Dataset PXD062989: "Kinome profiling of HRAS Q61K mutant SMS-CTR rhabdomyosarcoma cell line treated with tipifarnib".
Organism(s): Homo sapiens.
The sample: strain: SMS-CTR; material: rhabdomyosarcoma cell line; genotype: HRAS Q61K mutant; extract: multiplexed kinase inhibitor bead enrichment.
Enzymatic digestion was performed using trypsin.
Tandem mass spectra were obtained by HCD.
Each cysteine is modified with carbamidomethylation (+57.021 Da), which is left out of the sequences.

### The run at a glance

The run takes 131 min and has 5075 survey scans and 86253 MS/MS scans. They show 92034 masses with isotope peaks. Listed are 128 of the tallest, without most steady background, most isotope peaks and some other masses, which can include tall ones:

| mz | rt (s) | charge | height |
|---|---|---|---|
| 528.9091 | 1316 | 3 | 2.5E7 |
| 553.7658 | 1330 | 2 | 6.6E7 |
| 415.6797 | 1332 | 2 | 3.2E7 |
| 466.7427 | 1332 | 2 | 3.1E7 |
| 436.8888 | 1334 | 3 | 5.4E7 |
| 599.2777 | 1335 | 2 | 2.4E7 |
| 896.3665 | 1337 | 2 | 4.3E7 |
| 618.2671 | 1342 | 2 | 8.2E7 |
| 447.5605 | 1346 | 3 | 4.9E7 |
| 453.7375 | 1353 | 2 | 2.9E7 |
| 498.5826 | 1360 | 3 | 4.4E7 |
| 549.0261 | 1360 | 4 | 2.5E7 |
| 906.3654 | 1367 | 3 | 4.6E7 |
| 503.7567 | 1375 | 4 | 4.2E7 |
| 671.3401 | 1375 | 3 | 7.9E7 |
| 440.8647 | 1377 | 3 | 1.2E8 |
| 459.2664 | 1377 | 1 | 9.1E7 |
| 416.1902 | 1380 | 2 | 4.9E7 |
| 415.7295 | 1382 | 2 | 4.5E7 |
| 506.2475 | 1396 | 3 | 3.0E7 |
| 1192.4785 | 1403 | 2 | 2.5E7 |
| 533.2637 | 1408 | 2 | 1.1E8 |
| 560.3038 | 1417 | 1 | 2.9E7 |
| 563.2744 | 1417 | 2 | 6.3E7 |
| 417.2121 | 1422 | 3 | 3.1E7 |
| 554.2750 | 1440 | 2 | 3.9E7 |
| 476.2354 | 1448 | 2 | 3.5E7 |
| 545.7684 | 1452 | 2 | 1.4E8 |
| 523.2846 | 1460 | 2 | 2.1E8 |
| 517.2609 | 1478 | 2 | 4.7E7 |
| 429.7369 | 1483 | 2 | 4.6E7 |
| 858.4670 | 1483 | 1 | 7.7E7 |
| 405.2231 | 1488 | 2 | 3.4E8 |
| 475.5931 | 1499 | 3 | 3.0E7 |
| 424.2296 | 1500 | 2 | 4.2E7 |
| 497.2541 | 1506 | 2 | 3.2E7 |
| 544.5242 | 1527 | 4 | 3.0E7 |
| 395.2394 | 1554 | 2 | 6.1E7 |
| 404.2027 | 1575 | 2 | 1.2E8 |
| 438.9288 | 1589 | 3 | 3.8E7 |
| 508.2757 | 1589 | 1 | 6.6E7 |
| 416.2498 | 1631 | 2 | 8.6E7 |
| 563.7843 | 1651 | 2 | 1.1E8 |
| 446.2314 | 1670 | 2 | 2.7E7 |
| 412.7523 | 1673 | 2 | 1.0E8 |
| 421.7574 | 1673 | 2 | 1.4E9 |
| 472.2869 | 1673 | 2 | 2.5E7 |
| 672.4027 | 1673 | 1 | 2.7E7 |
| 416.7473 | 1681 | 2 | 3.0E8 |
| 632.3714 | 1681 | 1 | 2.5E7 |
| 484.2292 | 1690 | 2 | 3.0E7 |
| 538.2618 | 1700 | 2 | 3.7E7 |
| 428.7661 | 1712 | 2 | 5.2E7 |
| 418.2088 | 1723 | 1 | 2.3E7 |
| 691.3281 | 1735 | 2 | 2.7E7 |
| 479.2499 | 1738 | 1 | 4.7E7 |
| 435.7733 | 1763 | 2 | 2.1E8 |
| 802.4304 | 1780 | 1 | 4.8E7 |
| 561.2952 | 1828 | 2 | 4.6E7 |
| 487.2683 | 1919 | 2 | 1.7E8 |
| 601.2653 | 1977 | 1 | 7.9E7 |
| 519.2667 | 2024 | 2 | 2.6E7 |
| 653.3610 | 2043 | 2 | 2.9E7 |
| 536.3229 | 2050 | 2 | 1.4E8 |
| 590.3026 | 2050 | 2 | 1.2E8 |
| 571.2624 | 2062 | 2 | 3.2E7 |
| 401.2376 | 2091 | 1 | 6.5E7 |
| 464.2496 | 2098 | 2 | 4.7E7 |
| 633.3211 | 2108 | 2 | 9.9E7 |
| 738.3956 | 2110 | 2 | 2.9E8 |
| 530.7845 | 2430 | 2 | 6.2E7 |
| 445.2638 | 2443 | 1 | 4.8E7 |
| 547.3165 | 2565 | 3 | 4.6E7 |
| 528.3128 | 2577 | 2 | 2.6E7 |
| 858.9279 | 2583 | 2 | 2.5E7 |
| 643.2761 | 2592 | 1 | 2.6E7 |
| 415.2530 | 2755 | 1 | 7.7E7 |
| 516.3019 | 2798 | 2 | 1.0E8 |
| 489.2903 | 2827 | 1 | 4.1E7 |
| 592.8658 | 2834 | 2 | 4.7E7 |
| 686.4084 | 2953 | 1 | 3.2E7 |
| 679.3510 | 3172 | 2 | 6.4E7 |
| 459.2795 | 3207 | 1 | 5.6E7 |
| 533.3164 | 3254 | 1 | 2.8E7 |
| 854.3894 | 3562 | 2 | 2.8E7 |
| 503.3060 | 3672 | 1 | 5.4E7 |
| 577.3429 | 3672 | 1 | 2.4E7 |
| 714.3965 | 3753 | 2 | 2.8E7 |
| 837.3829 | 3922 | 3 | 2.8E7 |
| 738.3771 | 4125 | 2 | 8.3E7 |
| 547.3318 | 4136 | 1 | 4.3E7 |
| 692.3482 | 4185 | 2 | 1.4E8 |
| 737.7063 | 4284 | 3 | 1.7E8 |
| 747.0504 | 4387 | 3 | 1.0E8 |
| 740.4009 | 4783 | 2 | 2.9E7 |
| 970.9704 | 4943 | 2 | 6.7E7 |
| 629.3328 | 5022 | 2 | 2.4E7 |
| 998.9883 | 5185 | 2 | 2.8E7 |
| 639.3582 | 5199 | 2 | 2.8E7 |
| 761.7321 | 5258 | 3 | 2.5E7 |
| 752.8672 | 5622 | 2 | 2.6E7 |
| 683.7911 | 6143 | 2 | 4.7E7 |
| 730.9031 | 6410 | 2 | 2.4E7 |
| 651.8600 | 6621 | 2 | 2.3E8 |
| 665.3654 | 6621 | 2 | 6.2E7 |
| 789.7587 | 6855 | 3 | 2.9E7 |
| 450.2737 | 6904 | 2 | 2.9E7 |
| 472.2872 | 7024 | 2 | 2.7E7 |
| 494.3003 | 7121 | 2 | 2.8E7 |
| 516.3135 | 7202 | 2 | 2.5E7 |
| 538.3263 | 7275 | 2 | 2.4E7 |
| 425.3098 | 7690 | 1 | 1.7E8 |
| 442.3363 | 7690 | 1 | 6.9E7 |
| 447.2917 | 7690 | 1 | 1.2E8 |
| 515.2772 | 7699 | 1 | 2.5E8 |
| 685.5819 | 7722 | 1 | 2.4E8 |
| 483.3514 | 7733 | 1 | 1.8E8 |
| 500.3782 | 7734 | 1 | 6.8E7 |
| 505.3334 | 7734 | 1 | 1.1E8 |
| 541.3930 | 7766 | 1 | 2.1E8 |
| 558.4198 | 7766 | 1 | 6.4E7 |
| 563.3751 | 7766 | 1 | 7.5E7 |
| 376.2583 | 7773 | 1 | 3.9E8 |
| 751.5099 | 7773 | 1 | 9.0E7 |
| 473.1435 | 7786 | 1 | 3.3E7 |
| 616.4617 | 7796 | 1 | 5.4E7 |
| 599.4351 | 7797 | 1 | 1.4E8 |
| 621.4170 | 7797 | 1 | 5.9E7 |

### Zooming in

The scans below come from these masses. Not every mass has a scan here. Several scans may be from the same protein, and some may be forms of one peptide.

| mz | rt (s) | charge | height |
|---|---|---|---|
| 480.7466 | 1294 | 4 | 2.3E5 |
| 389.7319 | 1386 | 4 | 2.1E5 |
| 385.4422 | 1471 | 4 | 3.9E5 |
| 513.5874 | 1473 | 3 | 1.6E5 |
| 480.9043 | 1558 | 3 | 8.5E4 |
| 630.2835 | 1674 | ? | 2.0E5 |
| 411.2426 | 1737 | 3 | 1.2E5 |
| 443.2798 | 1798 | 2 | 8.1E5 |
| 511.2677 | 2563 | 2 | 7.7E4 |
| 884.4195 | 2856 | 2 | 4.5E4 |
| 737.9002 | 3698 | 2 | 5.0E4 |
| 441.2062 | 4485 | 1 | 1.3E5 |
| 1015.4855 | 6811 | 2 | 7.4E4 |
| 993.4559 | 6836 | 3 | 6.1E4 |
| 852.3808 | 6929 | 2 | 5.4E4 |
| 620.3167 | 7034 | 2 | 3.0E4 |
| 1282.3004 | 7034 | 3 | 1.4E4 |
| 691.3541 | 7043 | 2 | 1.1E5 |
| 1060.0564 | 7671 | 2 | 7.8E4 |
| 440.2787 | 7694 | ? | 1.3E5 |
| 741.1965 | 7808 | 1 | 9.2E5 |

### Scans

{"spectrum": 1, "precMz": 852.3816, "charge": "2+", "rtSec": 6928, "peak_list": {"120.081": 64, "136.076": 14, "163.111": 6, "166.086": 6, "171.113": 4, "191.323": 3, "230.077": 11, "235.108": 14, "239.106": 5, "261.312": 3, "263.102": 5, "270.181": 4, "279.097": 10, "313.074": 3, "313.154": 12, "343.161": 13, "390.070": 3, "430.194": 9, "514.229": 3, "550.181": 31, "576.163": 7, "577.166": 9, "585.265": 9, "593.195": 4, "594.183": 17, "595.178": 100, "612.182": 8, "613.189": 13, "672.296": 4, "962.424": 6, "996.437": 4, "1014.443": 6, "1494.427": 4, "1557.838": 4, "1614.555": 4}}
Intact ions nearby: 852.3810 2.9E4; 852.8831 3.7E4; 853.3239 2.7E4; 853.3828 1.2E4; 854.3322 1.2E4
Matches: {"NDLSPASSGNAVYDFF": "probable"}
From: Delta(14)-sterol reductase LBR (LBR, Q14739)
Fragment annotation: 166.086 (y1), 313.154 (y2), 230.077 (b2), 343.161 (b3), 430.194 (b4), 1014.443 (b11), 672.296 (y5-H2O), 996.437 (b11-H2O), 120.081 (Imm-F), 136.076 (Imm-Y)

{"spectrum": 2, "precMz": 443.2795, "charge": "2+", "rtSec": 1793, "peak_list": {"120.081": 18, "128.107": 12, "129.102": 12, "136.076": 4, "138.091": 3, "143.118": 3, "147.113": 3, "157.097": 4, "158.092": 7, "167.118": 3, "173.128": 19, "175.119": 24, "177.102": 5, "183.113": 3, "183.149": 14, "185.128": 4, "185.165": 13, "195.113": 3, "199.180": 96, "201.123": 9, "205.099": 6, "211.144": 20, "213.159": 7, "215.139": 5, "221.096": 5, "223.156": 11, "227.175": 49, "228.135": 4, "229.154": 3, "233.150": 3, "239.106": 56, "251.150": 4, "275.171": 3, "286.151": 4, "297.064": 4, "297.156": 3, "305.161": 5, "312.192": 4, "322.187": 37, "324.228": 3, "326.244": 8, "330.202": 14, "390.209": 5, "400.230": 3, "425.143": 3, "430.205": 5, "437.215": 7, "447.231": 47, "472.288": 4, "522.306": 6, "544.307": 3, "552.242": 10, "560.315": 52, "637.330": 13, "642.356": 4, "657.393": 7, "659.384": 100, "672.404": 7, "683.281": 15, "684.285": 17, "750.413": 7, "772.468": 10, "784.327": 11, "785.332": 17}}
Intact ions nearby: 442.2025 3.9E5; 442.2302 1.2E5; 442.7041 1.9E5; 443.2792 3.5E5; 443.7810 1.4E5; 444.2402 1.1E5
Matches: {"LIVLGSQR": "secure"}
From: Pyridoxal kinase (PDXK, O00764)
Fragment annotation: 175.119 (y1), 390.209 (y3), 447.231 (y4), 560.315 (y5), 659.384 (y6), 772.468 (y7), 227.175 (b2), 326.244 (b3), 158.092 (y1-NH3), 286.151 (y2-NH3), 430.205 (y4-NH3), 642.356 (y6-NH3), 199.180 (a2), 185.165 (int(IV-CO)), 213.159 (int(IV))

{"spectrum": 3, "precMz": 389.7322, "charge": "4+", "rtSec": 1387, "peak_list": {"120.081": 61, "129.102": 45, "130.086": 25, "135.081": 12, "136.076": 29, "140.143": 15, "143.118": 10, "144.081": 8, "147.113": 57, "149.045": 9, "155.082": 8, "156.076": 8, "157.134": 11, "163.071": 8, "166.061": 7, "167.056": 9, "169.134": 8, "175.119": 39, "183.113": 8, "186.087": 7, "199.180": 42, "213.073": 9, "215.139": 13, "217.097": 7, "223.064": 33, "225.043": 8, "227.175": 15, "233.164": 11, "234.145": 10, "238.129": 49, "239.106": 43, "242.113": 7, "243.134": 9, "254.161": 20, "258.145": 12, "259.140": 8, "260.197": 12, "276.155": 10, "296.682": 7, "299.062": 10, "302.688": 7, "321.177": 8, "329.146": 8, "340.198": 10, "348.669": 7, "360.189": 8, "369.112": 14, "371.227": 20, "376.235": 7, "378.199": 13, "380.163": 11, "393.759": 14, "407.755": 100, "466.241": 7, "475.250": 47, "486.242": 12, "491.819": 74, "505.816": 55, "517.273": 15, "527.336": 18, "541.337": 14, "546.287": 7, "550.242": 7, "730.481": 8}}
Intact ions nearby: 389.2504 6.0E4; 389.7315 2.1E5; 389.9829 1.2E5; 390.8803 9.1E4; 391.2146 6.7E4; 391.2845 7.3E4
Matches: {"PRPPRPLPVAPGSSK": "secure"}
From: Phosphatidylinositol 3-kinase regulatory subunit alpha (PIK3R1, P27986)
Fragment annotation: 147.113 (y1), 234.145 (y2), 321.177 (y3), 378.199 (y4), 475.250 (y5), 238.129 (y5++), 546.287 (y6), 254.161 (b2), 302.688 (b5++), 407.755 (b7++), 505.816 (b9++), 541.337 (b10++), 129.102 (y1-H2O), 130.086 (y1-NH3), 360.189 (y4-H2O), 242.113 (int(PGS)), 329.146 (int(PGSS))

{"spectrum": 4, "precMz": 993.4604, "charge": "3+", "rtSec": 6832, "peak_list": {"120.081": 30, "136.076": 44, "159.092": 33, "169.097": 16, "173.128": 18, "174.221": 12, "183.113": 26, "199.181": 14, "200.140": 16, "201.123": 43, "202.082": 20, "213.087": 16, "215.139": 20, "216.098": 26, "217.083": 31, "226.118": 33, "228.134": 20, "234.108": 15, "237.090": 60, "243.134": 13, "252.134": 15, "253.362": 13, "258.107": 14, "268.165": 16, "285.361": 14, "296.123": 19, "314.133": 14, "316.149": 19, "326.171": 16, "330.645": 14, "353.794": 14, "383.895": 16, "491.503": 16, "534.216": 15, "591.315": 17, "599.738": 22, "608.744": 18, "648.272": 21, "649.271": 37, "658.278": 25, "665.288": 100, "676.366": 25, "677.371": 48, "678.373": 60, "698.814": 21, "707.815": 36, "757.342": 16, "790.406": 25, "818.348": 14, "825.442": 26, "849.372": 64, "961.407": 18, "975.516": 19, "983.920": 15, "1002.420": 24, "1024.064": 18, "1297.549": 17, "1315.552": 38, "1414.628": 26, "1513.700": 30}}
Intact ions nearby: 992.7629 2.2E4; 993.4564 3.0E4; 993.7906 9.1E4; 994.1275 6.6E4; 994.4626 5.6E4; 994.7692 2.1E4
Matches: {"VMDMLHSMGPDTVVITSSDLPSPQGSNY": "probable"}
From: Pyridoxal kinase (PDXK, O00764)
Fragment annotation: 296.123 (y2), 665.288 (y6), 849.372 (y8), 1002.420 (b9), 1315.552 (b12), 658.278 (b12++), 1414.628 (b13), 707.815 (b13++), 1513.700 (b14), 757.342 (b14++), 648.272 (y6-NH3), 1297.549 (b12-H2O), 649.271 (b12-H2O++), 698.814 (b13-H2O++), 314.133 (int(PDT)), 316.149 (int(DTV)), 326.171 (int(DLP)), 136.076 (Imm-Y)

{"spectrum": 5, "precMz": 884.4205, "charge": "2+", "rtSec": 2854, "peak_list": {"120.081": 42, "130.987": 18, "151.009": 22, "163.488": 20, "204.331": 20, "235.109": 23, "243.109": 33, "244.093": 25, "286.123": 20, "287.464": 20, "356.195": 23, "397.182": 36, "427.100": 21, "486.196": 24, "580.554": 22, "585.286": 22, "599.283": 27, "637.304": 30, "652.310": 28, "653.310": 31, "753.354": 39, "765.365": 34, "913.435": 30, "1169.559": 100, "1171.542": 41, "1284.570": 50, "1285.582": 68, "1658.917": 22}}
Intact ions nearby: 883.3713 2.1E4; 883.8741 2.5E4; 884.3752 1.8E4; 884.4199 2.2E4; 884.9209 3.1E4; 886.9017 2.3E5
Matches: {"DQQNLPYGVTPASPSGH": "probable"}
From: Serine/threonine-protein kinase MARK2 (MARK2, Q7KZI7)
Fragment annotation: 397.182 (y4), 652.310 (y7), 753.354 (y8), 1169.559 (y12), 585.286 (y12++), 244.093 (b2), 486.196 (b4), 599.283 (b5), 356.195 (int(QNL))

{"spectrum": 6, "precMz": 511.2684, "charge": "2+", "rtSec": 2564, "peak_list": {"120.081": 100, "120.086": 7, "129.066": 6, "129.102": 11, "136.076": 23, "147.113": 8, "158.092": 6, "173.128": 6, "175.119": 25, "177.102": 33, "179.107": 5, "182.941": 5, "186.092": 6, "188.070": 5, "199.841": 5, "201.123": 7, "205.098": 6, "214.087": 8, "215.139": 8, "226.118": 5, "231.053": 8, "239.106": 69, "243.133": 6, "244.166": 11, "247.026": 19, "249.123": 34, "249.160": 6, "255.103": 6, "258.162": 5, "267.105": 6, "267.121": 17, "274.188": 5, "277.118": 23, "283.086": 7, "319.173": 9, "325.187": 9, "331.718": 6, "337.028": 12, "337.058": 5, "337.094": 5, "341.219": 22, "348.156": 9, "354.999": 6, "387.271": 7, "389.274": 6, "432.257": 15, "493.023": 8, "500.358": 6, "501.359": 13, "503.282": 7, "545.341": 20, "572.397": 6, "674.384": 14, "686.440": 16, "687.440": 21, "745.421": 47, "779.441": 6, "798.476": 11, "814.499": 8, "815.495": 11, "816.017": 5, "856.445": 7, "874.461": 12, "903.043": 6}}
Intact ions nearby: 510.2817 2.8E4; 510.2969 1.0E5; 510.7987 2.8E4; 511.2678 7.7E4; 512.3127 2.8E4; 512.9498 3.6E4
Matches: {"FEAELLSGR": "secure"}
From: Pyridoxal kinase (PDXK, O00764)
Fragment annotation: 175.119 (y1), 319.173 (y3), 432.257 (y4), 545.341 (y5), 674.384 (y6), 745.421 (y7), 874.461 (y8), 277.118 (b2), 348.156 (b3), 158.092 (y1-NH3), 856.445 (y8-H2O), 249.123 (a2), 120.081 (Imm-F)

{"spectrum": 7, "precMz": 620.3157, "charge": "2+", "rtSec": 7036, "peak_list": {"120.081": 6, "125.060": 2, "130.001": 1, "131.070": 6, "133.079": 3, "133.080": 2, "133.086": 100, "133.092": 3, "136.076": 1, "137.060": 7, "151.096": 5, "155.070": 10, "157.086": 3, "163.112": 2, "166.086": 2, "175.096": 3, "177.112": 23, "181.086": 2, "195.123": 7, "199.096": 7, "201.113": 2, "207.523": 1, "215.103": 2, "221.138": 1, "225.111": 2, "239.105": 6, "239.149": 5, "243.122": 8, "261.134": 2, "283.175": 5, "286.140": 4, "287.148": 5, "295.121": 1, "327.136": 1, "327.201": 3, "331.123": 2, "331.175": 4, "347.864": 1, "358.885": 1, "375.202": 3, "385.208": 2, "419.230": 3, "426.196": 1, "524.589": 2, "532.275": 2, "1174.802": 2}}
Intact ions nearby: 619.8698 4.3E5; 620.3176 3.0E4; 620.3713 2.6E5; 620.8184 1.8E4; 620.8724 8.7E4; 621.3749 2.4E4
Matches: {"VDAVFVGTGDLF": "favoured"}
From: Pyridoxal kinase (PDXK, O00764), if the peptide is right
Fragment annotation: 166.086 (y1), 215.103 (b2), 286.140 (b3), 385.208 (b4), 532.275 (b5), 120.081 (Imm-F)

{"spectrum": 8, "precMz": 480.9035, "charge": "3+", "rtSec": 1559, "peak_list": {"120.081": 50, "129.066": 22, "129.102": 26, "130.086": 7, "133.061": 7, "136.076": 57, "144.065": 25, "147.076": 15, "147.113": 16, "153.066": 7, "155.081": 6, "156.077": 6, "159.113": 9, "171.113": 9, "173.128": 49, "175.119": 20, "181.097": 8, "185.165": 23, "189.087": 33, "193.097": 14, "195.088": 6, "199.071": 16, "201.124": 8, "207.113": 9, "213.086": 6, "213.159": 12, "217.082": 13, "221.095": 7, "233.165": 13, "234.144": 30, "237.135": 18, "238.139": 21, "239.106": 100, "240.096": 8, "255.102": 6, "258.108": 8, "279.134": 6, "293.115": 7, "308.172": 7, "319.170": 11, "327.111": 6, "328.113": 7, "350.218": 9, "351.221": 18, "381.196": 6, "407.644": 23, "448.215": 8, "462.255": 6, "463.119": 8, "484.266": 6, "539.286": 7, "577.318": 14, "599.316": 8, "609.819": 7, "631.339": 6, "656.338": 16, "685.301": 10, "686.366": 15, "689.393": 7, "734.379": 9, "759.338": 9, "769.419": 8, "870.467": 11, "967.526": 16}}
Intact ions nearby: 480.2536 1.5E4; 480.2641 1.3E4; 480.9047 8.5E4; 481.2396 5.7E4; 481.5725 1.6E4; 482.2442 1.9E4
Matches: {"DTEQPTLGHLDSK": "secure"}
From: Serine/threonine-protein kinase MARK2 (MARK2, Q7KZI7)
Fragment annotation: 147.113 (y1), 234.144 (y2), 462.255 (y4), 599.316 (y5), 656.338 (y6), 769.419 (y7), 870.467 (y8), 967.526 (y9), 484.266 (y9++), 217.082 (b2), 129.102 (y1-H2O), 130.086 (y1-NH3), 539.286 (y10-H2O++), 199.071 (b2-H2O), 328.113 (b3-H2O), 189.087 (a2), 308.172 (int(LGH))

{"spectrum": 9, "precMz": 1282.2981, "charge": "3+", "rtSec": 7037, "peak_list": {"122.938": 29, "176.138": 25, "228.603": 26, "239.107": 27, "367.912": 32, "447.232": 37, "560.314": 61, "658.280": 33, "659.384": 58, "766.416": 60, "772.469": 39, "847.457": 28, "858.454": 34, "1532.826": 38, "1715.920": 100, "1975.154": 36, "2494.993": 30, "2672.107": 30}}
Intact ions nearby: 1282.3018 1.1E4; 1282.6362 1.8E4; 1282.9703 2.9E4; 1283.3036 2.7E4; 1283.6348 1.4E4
Compared with scan 2, this peptide measures about 2959.33 Da heavier. The peaks in common include scan 2's y4, y5, y6 and y7.
Matches: {"VMDMLHSMGPDTVVITSSDLPSPQGSNYLIVLGSQR": "uncertain"}
From: Pyridoxal kinase (PDXK, O00764), if the peptide is right
Fragment annotation: 447.232 (y4), 560.314 (y5), 659.384 (y6), 772.469 (y7), 766.416 (y14++), 1715.920 (y16), 858.454 (y16++), 658.280 (b12++)

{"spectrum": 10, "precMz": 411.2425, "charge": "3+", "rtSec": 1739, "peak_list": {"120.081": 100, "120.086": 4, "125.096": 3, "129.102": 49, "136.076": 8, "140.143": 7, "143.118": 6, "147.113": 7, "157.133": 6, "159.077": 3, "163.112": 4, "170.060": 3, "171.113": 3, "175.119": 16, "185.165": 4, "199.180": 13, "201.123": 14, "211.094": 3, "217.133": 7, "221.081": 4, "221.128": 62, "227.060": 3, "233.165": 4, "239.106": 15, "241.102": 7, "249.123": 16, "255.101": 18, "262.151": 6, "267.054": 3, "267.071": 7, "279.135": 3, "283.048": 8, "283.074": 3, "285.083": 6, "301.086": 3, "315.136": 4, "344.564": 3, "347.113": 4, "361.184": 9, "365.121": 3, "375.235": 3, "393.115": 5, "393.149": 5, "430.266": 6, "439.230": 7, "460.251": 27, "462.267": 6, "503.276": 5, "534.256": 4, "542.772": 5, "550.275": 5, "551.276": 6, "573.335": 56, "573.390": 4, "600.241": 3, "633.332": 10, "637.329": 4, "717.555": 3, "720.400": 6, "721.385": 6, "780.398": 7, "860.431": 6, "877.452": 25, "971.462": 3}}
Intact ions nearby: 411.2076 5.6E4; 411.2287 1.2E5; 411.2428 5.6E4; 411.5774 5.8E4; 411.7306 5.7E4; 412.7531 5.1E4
Matches: {"ILKPFGNSISR": "secure"}
From: Delta(14)-sterol reductase LBR (LBR, Q14739)
Fragment annotation: 175.119 (y1), 262.151 (y2), 375.235 (y3), 462.267 (y4), 633.332 (y6), 780.398 (y7), 877.452 (y8), 439.230 (y8++), 503.276 (y9++), 860.431 (y8-NH3), 199.180 (a2), 120.081 (Imm-F)

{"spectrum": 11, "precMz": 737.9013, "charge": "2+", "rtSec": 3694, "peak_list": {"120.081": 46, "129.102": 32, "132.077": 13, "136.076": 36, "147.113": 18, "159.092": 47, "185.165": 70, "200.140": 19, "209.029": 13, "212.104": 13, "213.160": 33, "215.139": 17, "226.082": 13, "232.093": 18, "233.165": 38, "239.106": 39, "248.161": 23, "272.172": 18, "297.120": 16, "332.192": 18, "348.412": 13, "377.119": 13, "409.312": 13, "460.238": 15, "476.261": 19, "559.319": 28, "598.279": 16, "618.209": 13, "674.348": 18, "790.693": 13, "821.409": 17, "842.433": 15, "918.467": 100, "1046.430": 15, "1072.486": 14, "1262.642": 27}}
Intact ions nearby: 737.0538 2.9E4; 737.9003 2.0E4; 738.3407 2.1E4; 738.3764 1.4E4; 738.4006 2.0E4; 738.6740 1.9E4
Matches: {"LVSGSLPFDGQNLK": "probable"}
From: Serine/threonine-protein kinase MARK2 (MARK2, Q7KZI7) (or a close relative)
Fragment annotation: 147.113 (y1), 559.319 (y5), 674.348 (y6), 821.409 (y7), 918.467 (y8), 1262.642 (y12), 213.160 (b2), 129.102 (y1-H2O), 185.165 (a2), 232.093 (int(SGS)), 120.081 (Imm-F)

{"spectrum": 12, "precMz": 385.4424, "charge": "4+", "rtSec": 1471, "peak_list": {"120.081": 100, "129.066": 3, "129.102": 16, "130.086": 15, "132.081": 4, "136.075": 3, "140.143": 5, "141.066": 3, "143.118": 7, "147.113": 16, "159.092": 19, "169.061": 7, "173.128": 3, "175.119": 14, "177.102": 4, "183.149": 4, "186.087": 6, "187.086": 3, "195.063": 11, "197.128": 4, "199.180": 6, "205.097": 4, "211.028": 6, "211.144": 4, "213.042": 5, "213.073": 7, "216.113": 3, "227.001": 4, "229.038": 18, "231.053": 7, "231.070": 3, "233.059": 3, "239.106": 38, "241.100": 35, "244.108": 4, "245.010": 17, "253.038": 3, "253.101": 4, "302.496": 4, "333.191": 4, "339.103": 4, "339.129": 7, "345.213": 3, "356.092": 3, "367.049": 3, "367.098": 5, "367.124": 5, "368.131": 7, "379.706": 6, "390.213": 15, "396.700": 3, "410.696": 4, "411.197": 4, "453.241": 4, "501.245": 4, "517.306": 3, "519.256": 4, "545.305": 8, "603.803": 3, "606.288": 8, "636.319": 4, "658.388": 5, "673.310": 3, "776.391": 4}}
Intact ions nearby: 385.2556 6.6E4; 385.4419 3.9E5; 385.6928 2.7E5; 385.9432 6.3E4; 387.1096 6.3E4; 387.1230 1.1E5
Matches: {"FGQGVHHGLSEGWK": "secure"}
From: Suprabasin (SBSN, Q6UWP8)
Fragment annotation: 147.113 (y1), 333.191 (y2), 390.213 (y3), 519.256 (y4), 606.288 (y5), 776.391 (y7), 603.803 (y11++), 205.097 (b2), 410.696 (b8++), 129.102 (y1-H2O), 130.086 (y1-NH3), 501.245 (y4-H2O), 187.086 (b2-H2O), 177.102 (a2), 120.081 (Imm-F), 159.092 (Imm-W)

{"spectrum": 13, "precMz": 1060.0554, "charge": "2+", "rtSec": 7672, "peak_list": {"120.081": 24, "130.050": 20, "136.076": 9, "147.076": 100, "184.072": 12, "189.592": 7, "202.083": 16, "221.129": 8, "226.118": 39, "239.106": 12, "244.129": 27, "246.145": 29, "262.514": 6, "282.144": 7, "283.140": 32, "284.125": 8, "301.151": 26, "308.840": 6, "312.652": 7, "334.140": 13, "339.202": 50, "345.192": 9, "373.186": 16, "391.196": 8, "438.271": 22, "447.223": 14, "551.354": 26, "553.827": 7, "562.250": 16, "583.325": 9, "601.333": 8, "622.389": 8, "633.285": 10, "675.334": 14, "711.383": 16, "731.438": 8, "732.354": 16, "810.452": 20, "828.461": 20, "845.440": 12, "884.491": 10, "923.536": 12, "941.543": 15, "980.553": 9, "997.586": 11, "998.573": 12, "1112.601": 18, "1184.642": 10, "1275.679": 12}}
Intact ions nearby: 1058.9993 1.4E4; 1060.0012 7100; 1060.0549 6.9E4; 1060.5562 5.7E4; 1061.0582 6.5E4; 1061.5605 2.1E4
Matches: {"AATFPLQVLGFEIDAVNSVQ": "secure"}
From: Pyridoxal kinase (PDXK, O00764)
Fragment annotation: 147.076 (y1), 246.145 (y2), 447.223 (y4), 732.354 (y7), 845.440 (y8), 244.129 (b3), 391.196 (b4), 601.333 (b6), 828.461 (b8), 941.543 (b9), 998.573 (b10), 130.050 (y1-NH3), 226.118 (b3-H2O), 373.186 (b4-H2O), 583.325 (b6-H2O), 711.383 (b7-H2O), 810.452 (b8-H2O), 923.536 (b9-H2O), 980.553 (b10-H2O), 184.072 (int(NS-H2O)), 202.083 (int(NS)), 283.140 (int(VNS-H2O)), 301.151 (int(VNS)), 334.140 (int(GFE)), 339.202 (int(PLQ)), 438.271 (int(PLQV)), 551.354 (int(PLQVL)), 120.081 (Imm-F)

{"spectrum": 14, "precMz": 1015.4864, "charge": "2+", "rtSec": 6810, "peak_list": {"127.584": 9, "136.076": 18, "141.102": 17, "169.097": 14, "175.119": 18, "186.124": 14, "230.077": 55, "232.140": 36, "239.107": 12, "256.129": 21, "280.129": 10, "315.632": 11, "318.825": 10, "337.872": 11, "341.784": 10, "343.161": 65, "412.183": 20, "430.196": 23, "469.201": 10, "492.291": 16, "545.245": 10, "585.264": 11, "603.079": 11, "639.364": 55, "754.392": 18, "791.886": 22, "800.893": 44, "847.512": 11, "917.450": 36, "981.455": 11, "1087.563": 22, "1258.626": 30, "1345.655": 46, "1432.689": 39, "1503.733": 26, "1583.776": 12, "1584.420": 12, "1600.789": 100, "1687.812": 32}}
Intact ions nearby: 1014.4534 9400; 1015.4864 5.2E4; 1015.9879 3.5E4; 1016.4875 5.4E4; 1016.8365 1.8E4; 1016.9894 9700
Compared with scan 1, the neutral mass is about 326.21 Da heavier. Recurring here: scan 1's b2, b3 and b4. Shifted by that mass: that scan's y1 to 492.291 (y4 here), y2 to 639.364 (y5 here).
Matches: {"NDLSPASSGNAVYDFFIGR": "secure"}
From: Delta(14)-sterol reductase LBR (LBR, Q14739)
Fragment annotation: 175.119 (y1), 232.140 (y2), 492.291 (y4), 639.364 (y5), 754.392 (y6), 917.450 (y7), 1087.563 (y9), 1258.626 (y11), 1345.655 (y12), 1432.689 (y13), 1503.733 (y14), 1600.789 (y15), 800.893 (y15++), 1687.812 (y16), 230.077 (b2), 343.161 (b3), 430.196 (b4), 1583.776 (y15-NH3), 791.886 (y15-H2O++), 412.183 (b4-H2O), 141.102 (int(PA-CO)), 169.097 (int(PA)), 256.129 (int(SPA)), 136.076 (Imm-Y)

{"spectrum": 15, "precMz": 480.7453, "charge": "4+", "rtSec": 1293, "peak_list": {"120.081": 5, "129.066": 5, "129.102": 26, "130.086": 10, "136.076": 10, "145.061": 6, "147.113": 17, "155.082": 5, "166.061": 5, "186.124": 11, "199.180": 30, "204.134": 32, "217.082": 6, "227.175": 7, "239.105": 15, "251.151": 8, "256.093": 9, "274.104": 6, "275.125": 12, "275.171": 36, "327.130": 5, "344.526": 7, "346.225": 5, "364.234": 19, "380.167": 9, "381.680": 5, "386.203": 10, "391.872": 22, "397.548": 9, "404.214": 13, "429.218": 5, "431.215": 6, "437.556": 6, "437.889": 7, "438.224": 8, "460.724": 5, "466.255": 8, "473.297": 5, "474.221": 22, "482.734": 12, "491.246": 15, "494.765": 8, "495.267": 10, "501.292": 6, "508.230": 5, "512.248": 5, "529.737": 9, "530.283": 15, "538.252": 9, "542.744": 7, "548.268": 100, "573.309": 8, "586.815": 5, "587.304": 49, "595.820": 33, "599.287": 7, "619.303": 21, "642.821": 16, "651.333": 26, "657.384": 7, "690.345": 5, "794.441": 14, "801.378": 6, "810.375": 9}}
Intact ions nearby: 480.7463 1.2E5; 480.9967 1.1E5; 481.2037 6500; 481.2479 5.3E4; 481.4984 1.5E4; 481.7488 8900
Matches: {"LIHHGVHHGANQAGSEAGK": "secure"}
From: Suprabasin (SBSN, Q6UWP8)
Fragment annotation: 147.113 (y1), 204.134 (y2), 275.171 (y3), 404.214 (y4), 491.246 (y5), 548.268 (y6), 619.303 (y7), 227.175 (b2), 364.234 (b3), 501.292 (b4), 251.151 (b4++), 657.384 (b6), 794.441 (b7), 466.255 (b8++), 494.765 (b9++), 530.283 (b10++), 587.304 (b11++), 391.872 (b11+++), 651.333 (b12++), 129.102 (y1-H2O), 130.086 (y1-NH3), 186.124 (y2-H2O), 386.203 (y4-H2O), 474.221 (y5-NH3), 346.225 (b3-H2O), 642.821 (b12-NH3++), 199.180 (a2), 473.297 (a4), 129.066 (int(GA)), 145.061 (int(GS)), 217.082 (int(SE)), 256.093 (int(GSE-H2O)), 274.104 (int(GSE)), 275.125 (int(HH)), 380.167 (int(HGAN)), 431.215 (int(HHGV)), 495.267 (b9++ 13C)

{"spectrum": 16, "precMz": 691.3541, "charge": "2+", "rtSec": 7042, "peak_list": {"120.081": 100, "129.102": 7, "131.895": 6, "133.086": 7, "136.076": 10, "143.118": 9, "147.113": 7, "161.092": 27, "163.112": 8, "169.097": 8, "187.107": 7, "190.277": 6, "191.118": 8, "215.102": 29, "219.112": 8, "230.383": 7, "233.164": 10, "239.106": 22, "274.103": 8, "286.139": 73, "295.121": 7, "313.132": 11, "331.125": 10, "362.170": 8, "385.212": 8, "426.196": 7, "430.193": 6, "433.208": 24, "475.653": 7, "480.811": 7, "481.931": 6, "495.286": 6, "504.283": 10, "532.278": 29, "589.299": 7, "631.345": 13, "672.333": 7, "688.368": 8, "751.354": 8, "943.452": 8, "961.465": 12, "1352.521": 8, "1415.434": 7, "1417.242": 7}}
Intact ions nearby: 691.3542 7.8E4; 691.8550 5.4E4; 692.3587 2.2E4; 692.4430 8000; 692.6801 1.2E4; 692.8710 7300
Matches: {"VDAVFVGTGDLFAA": "secure"}
From: Pyridoxal kinase (PDXK, O00764)
Fragment annotation: 161.092 (y2), 751.354 (y8), 215.102 (b2), 286.139 (b3), 385.212 (b4), 532.278 (b5), 631.345 (b6), 688.368 (b7), 961.465 (b10), 943.452 (b10-H2O), 187.107 (a2), 504.283 (a5), 191.118 (int(FA-CO)), 219.112 (int(FA)), 274.103 (int(TGD)), 331.125 (int(GTGD)), 433.208 (int(DAVF)), 120.081 (Imm-F)

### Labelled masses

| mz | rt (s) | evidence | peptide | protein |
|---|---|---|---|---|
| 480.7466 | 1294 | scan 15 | LIHHGVHHGANQAGSEAGK | SBSN |
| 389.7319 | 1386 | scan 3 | PRPPRPLPVAPGSSK | PIK3R1 |
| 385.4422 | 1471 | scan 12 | FGQGVHHGLSEGWK | SBSN |
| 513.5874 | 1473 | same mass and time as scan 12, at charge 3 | FGQGVHHGLSEGWK | SBSN |
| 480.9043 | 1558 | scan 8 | DTEQPTLGHLDSK | MARK2 |
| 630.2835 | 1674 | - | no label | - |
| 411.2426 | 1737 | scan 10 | ILKPFGNSISR | LBR |
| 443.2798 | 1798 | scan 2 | LIVLGSQR | PDXK |
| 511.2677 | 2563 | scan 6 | FEAELLSGR | PDXK |
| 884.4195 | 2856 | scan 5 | DQQNLPYGVTPASPSGH | MARK2 |
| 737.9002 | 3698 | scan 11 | LVSGSLPFDGQNLK | MARK2 (or a close relative) |
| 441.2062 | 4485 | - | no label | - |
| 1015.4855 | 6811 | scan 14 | NDLSPASSGNAVYDFFIGR | LBR |
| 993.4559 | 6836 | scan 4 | VMDMLHSMGPDTVVITSSDLPSPQGSNY | PDXK |
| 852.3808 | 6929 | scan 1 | NDLSPASSGNAVYDFF | LBR |
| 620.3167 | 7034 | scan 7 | VDAVFVGTGDLF (uncertain) | PDXK, if the peptide is right |
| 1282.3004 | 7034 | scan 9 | VMDMLHSMGPDTVVITSSDLPSPQGSNYLIVLGSQR (uncertain) | PDXK, if the peptide is right |
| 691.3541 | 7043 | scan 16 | VDAVFVGTGDLFAA | PDXK |
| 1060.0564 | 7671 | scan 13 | AATFPLQVLGFEIDAVNSVQ | PDXK |
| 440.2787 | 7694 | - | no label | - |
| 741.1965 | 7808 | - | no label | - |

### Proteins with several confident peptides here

- Scans 1, 10 and 14: 3 peptides of Delta(14)-sterol reductase LBR (LBR, Q14739). These scans cover residues 121-131 and 354-372 of its 615 residues.
- Scans 2, 4, 6, 13 and 16: 5 peptides of Pyridoxal kinase (PDXK, O00764). These scans cover residues 23-42, 152-160, 171-206 and 226-239 of its 312 residues. Scans 7 and 9 may belong here too.
- Scans 5, 8 and 11: 3 peptides of Serine/threonine-protein kinase MARK2 (MARK2, Q7KZI7). These scans cover residues 15-27, 243-256 and 607-623 of its 788 residues. 1 of the peptides could also come from a close relative.
- Scans 12 and 15: 2 peptides of Suprabasin (SBSN, Q6UWP8). These scans cover residues 133-151 and 260-273 of its 590 residues.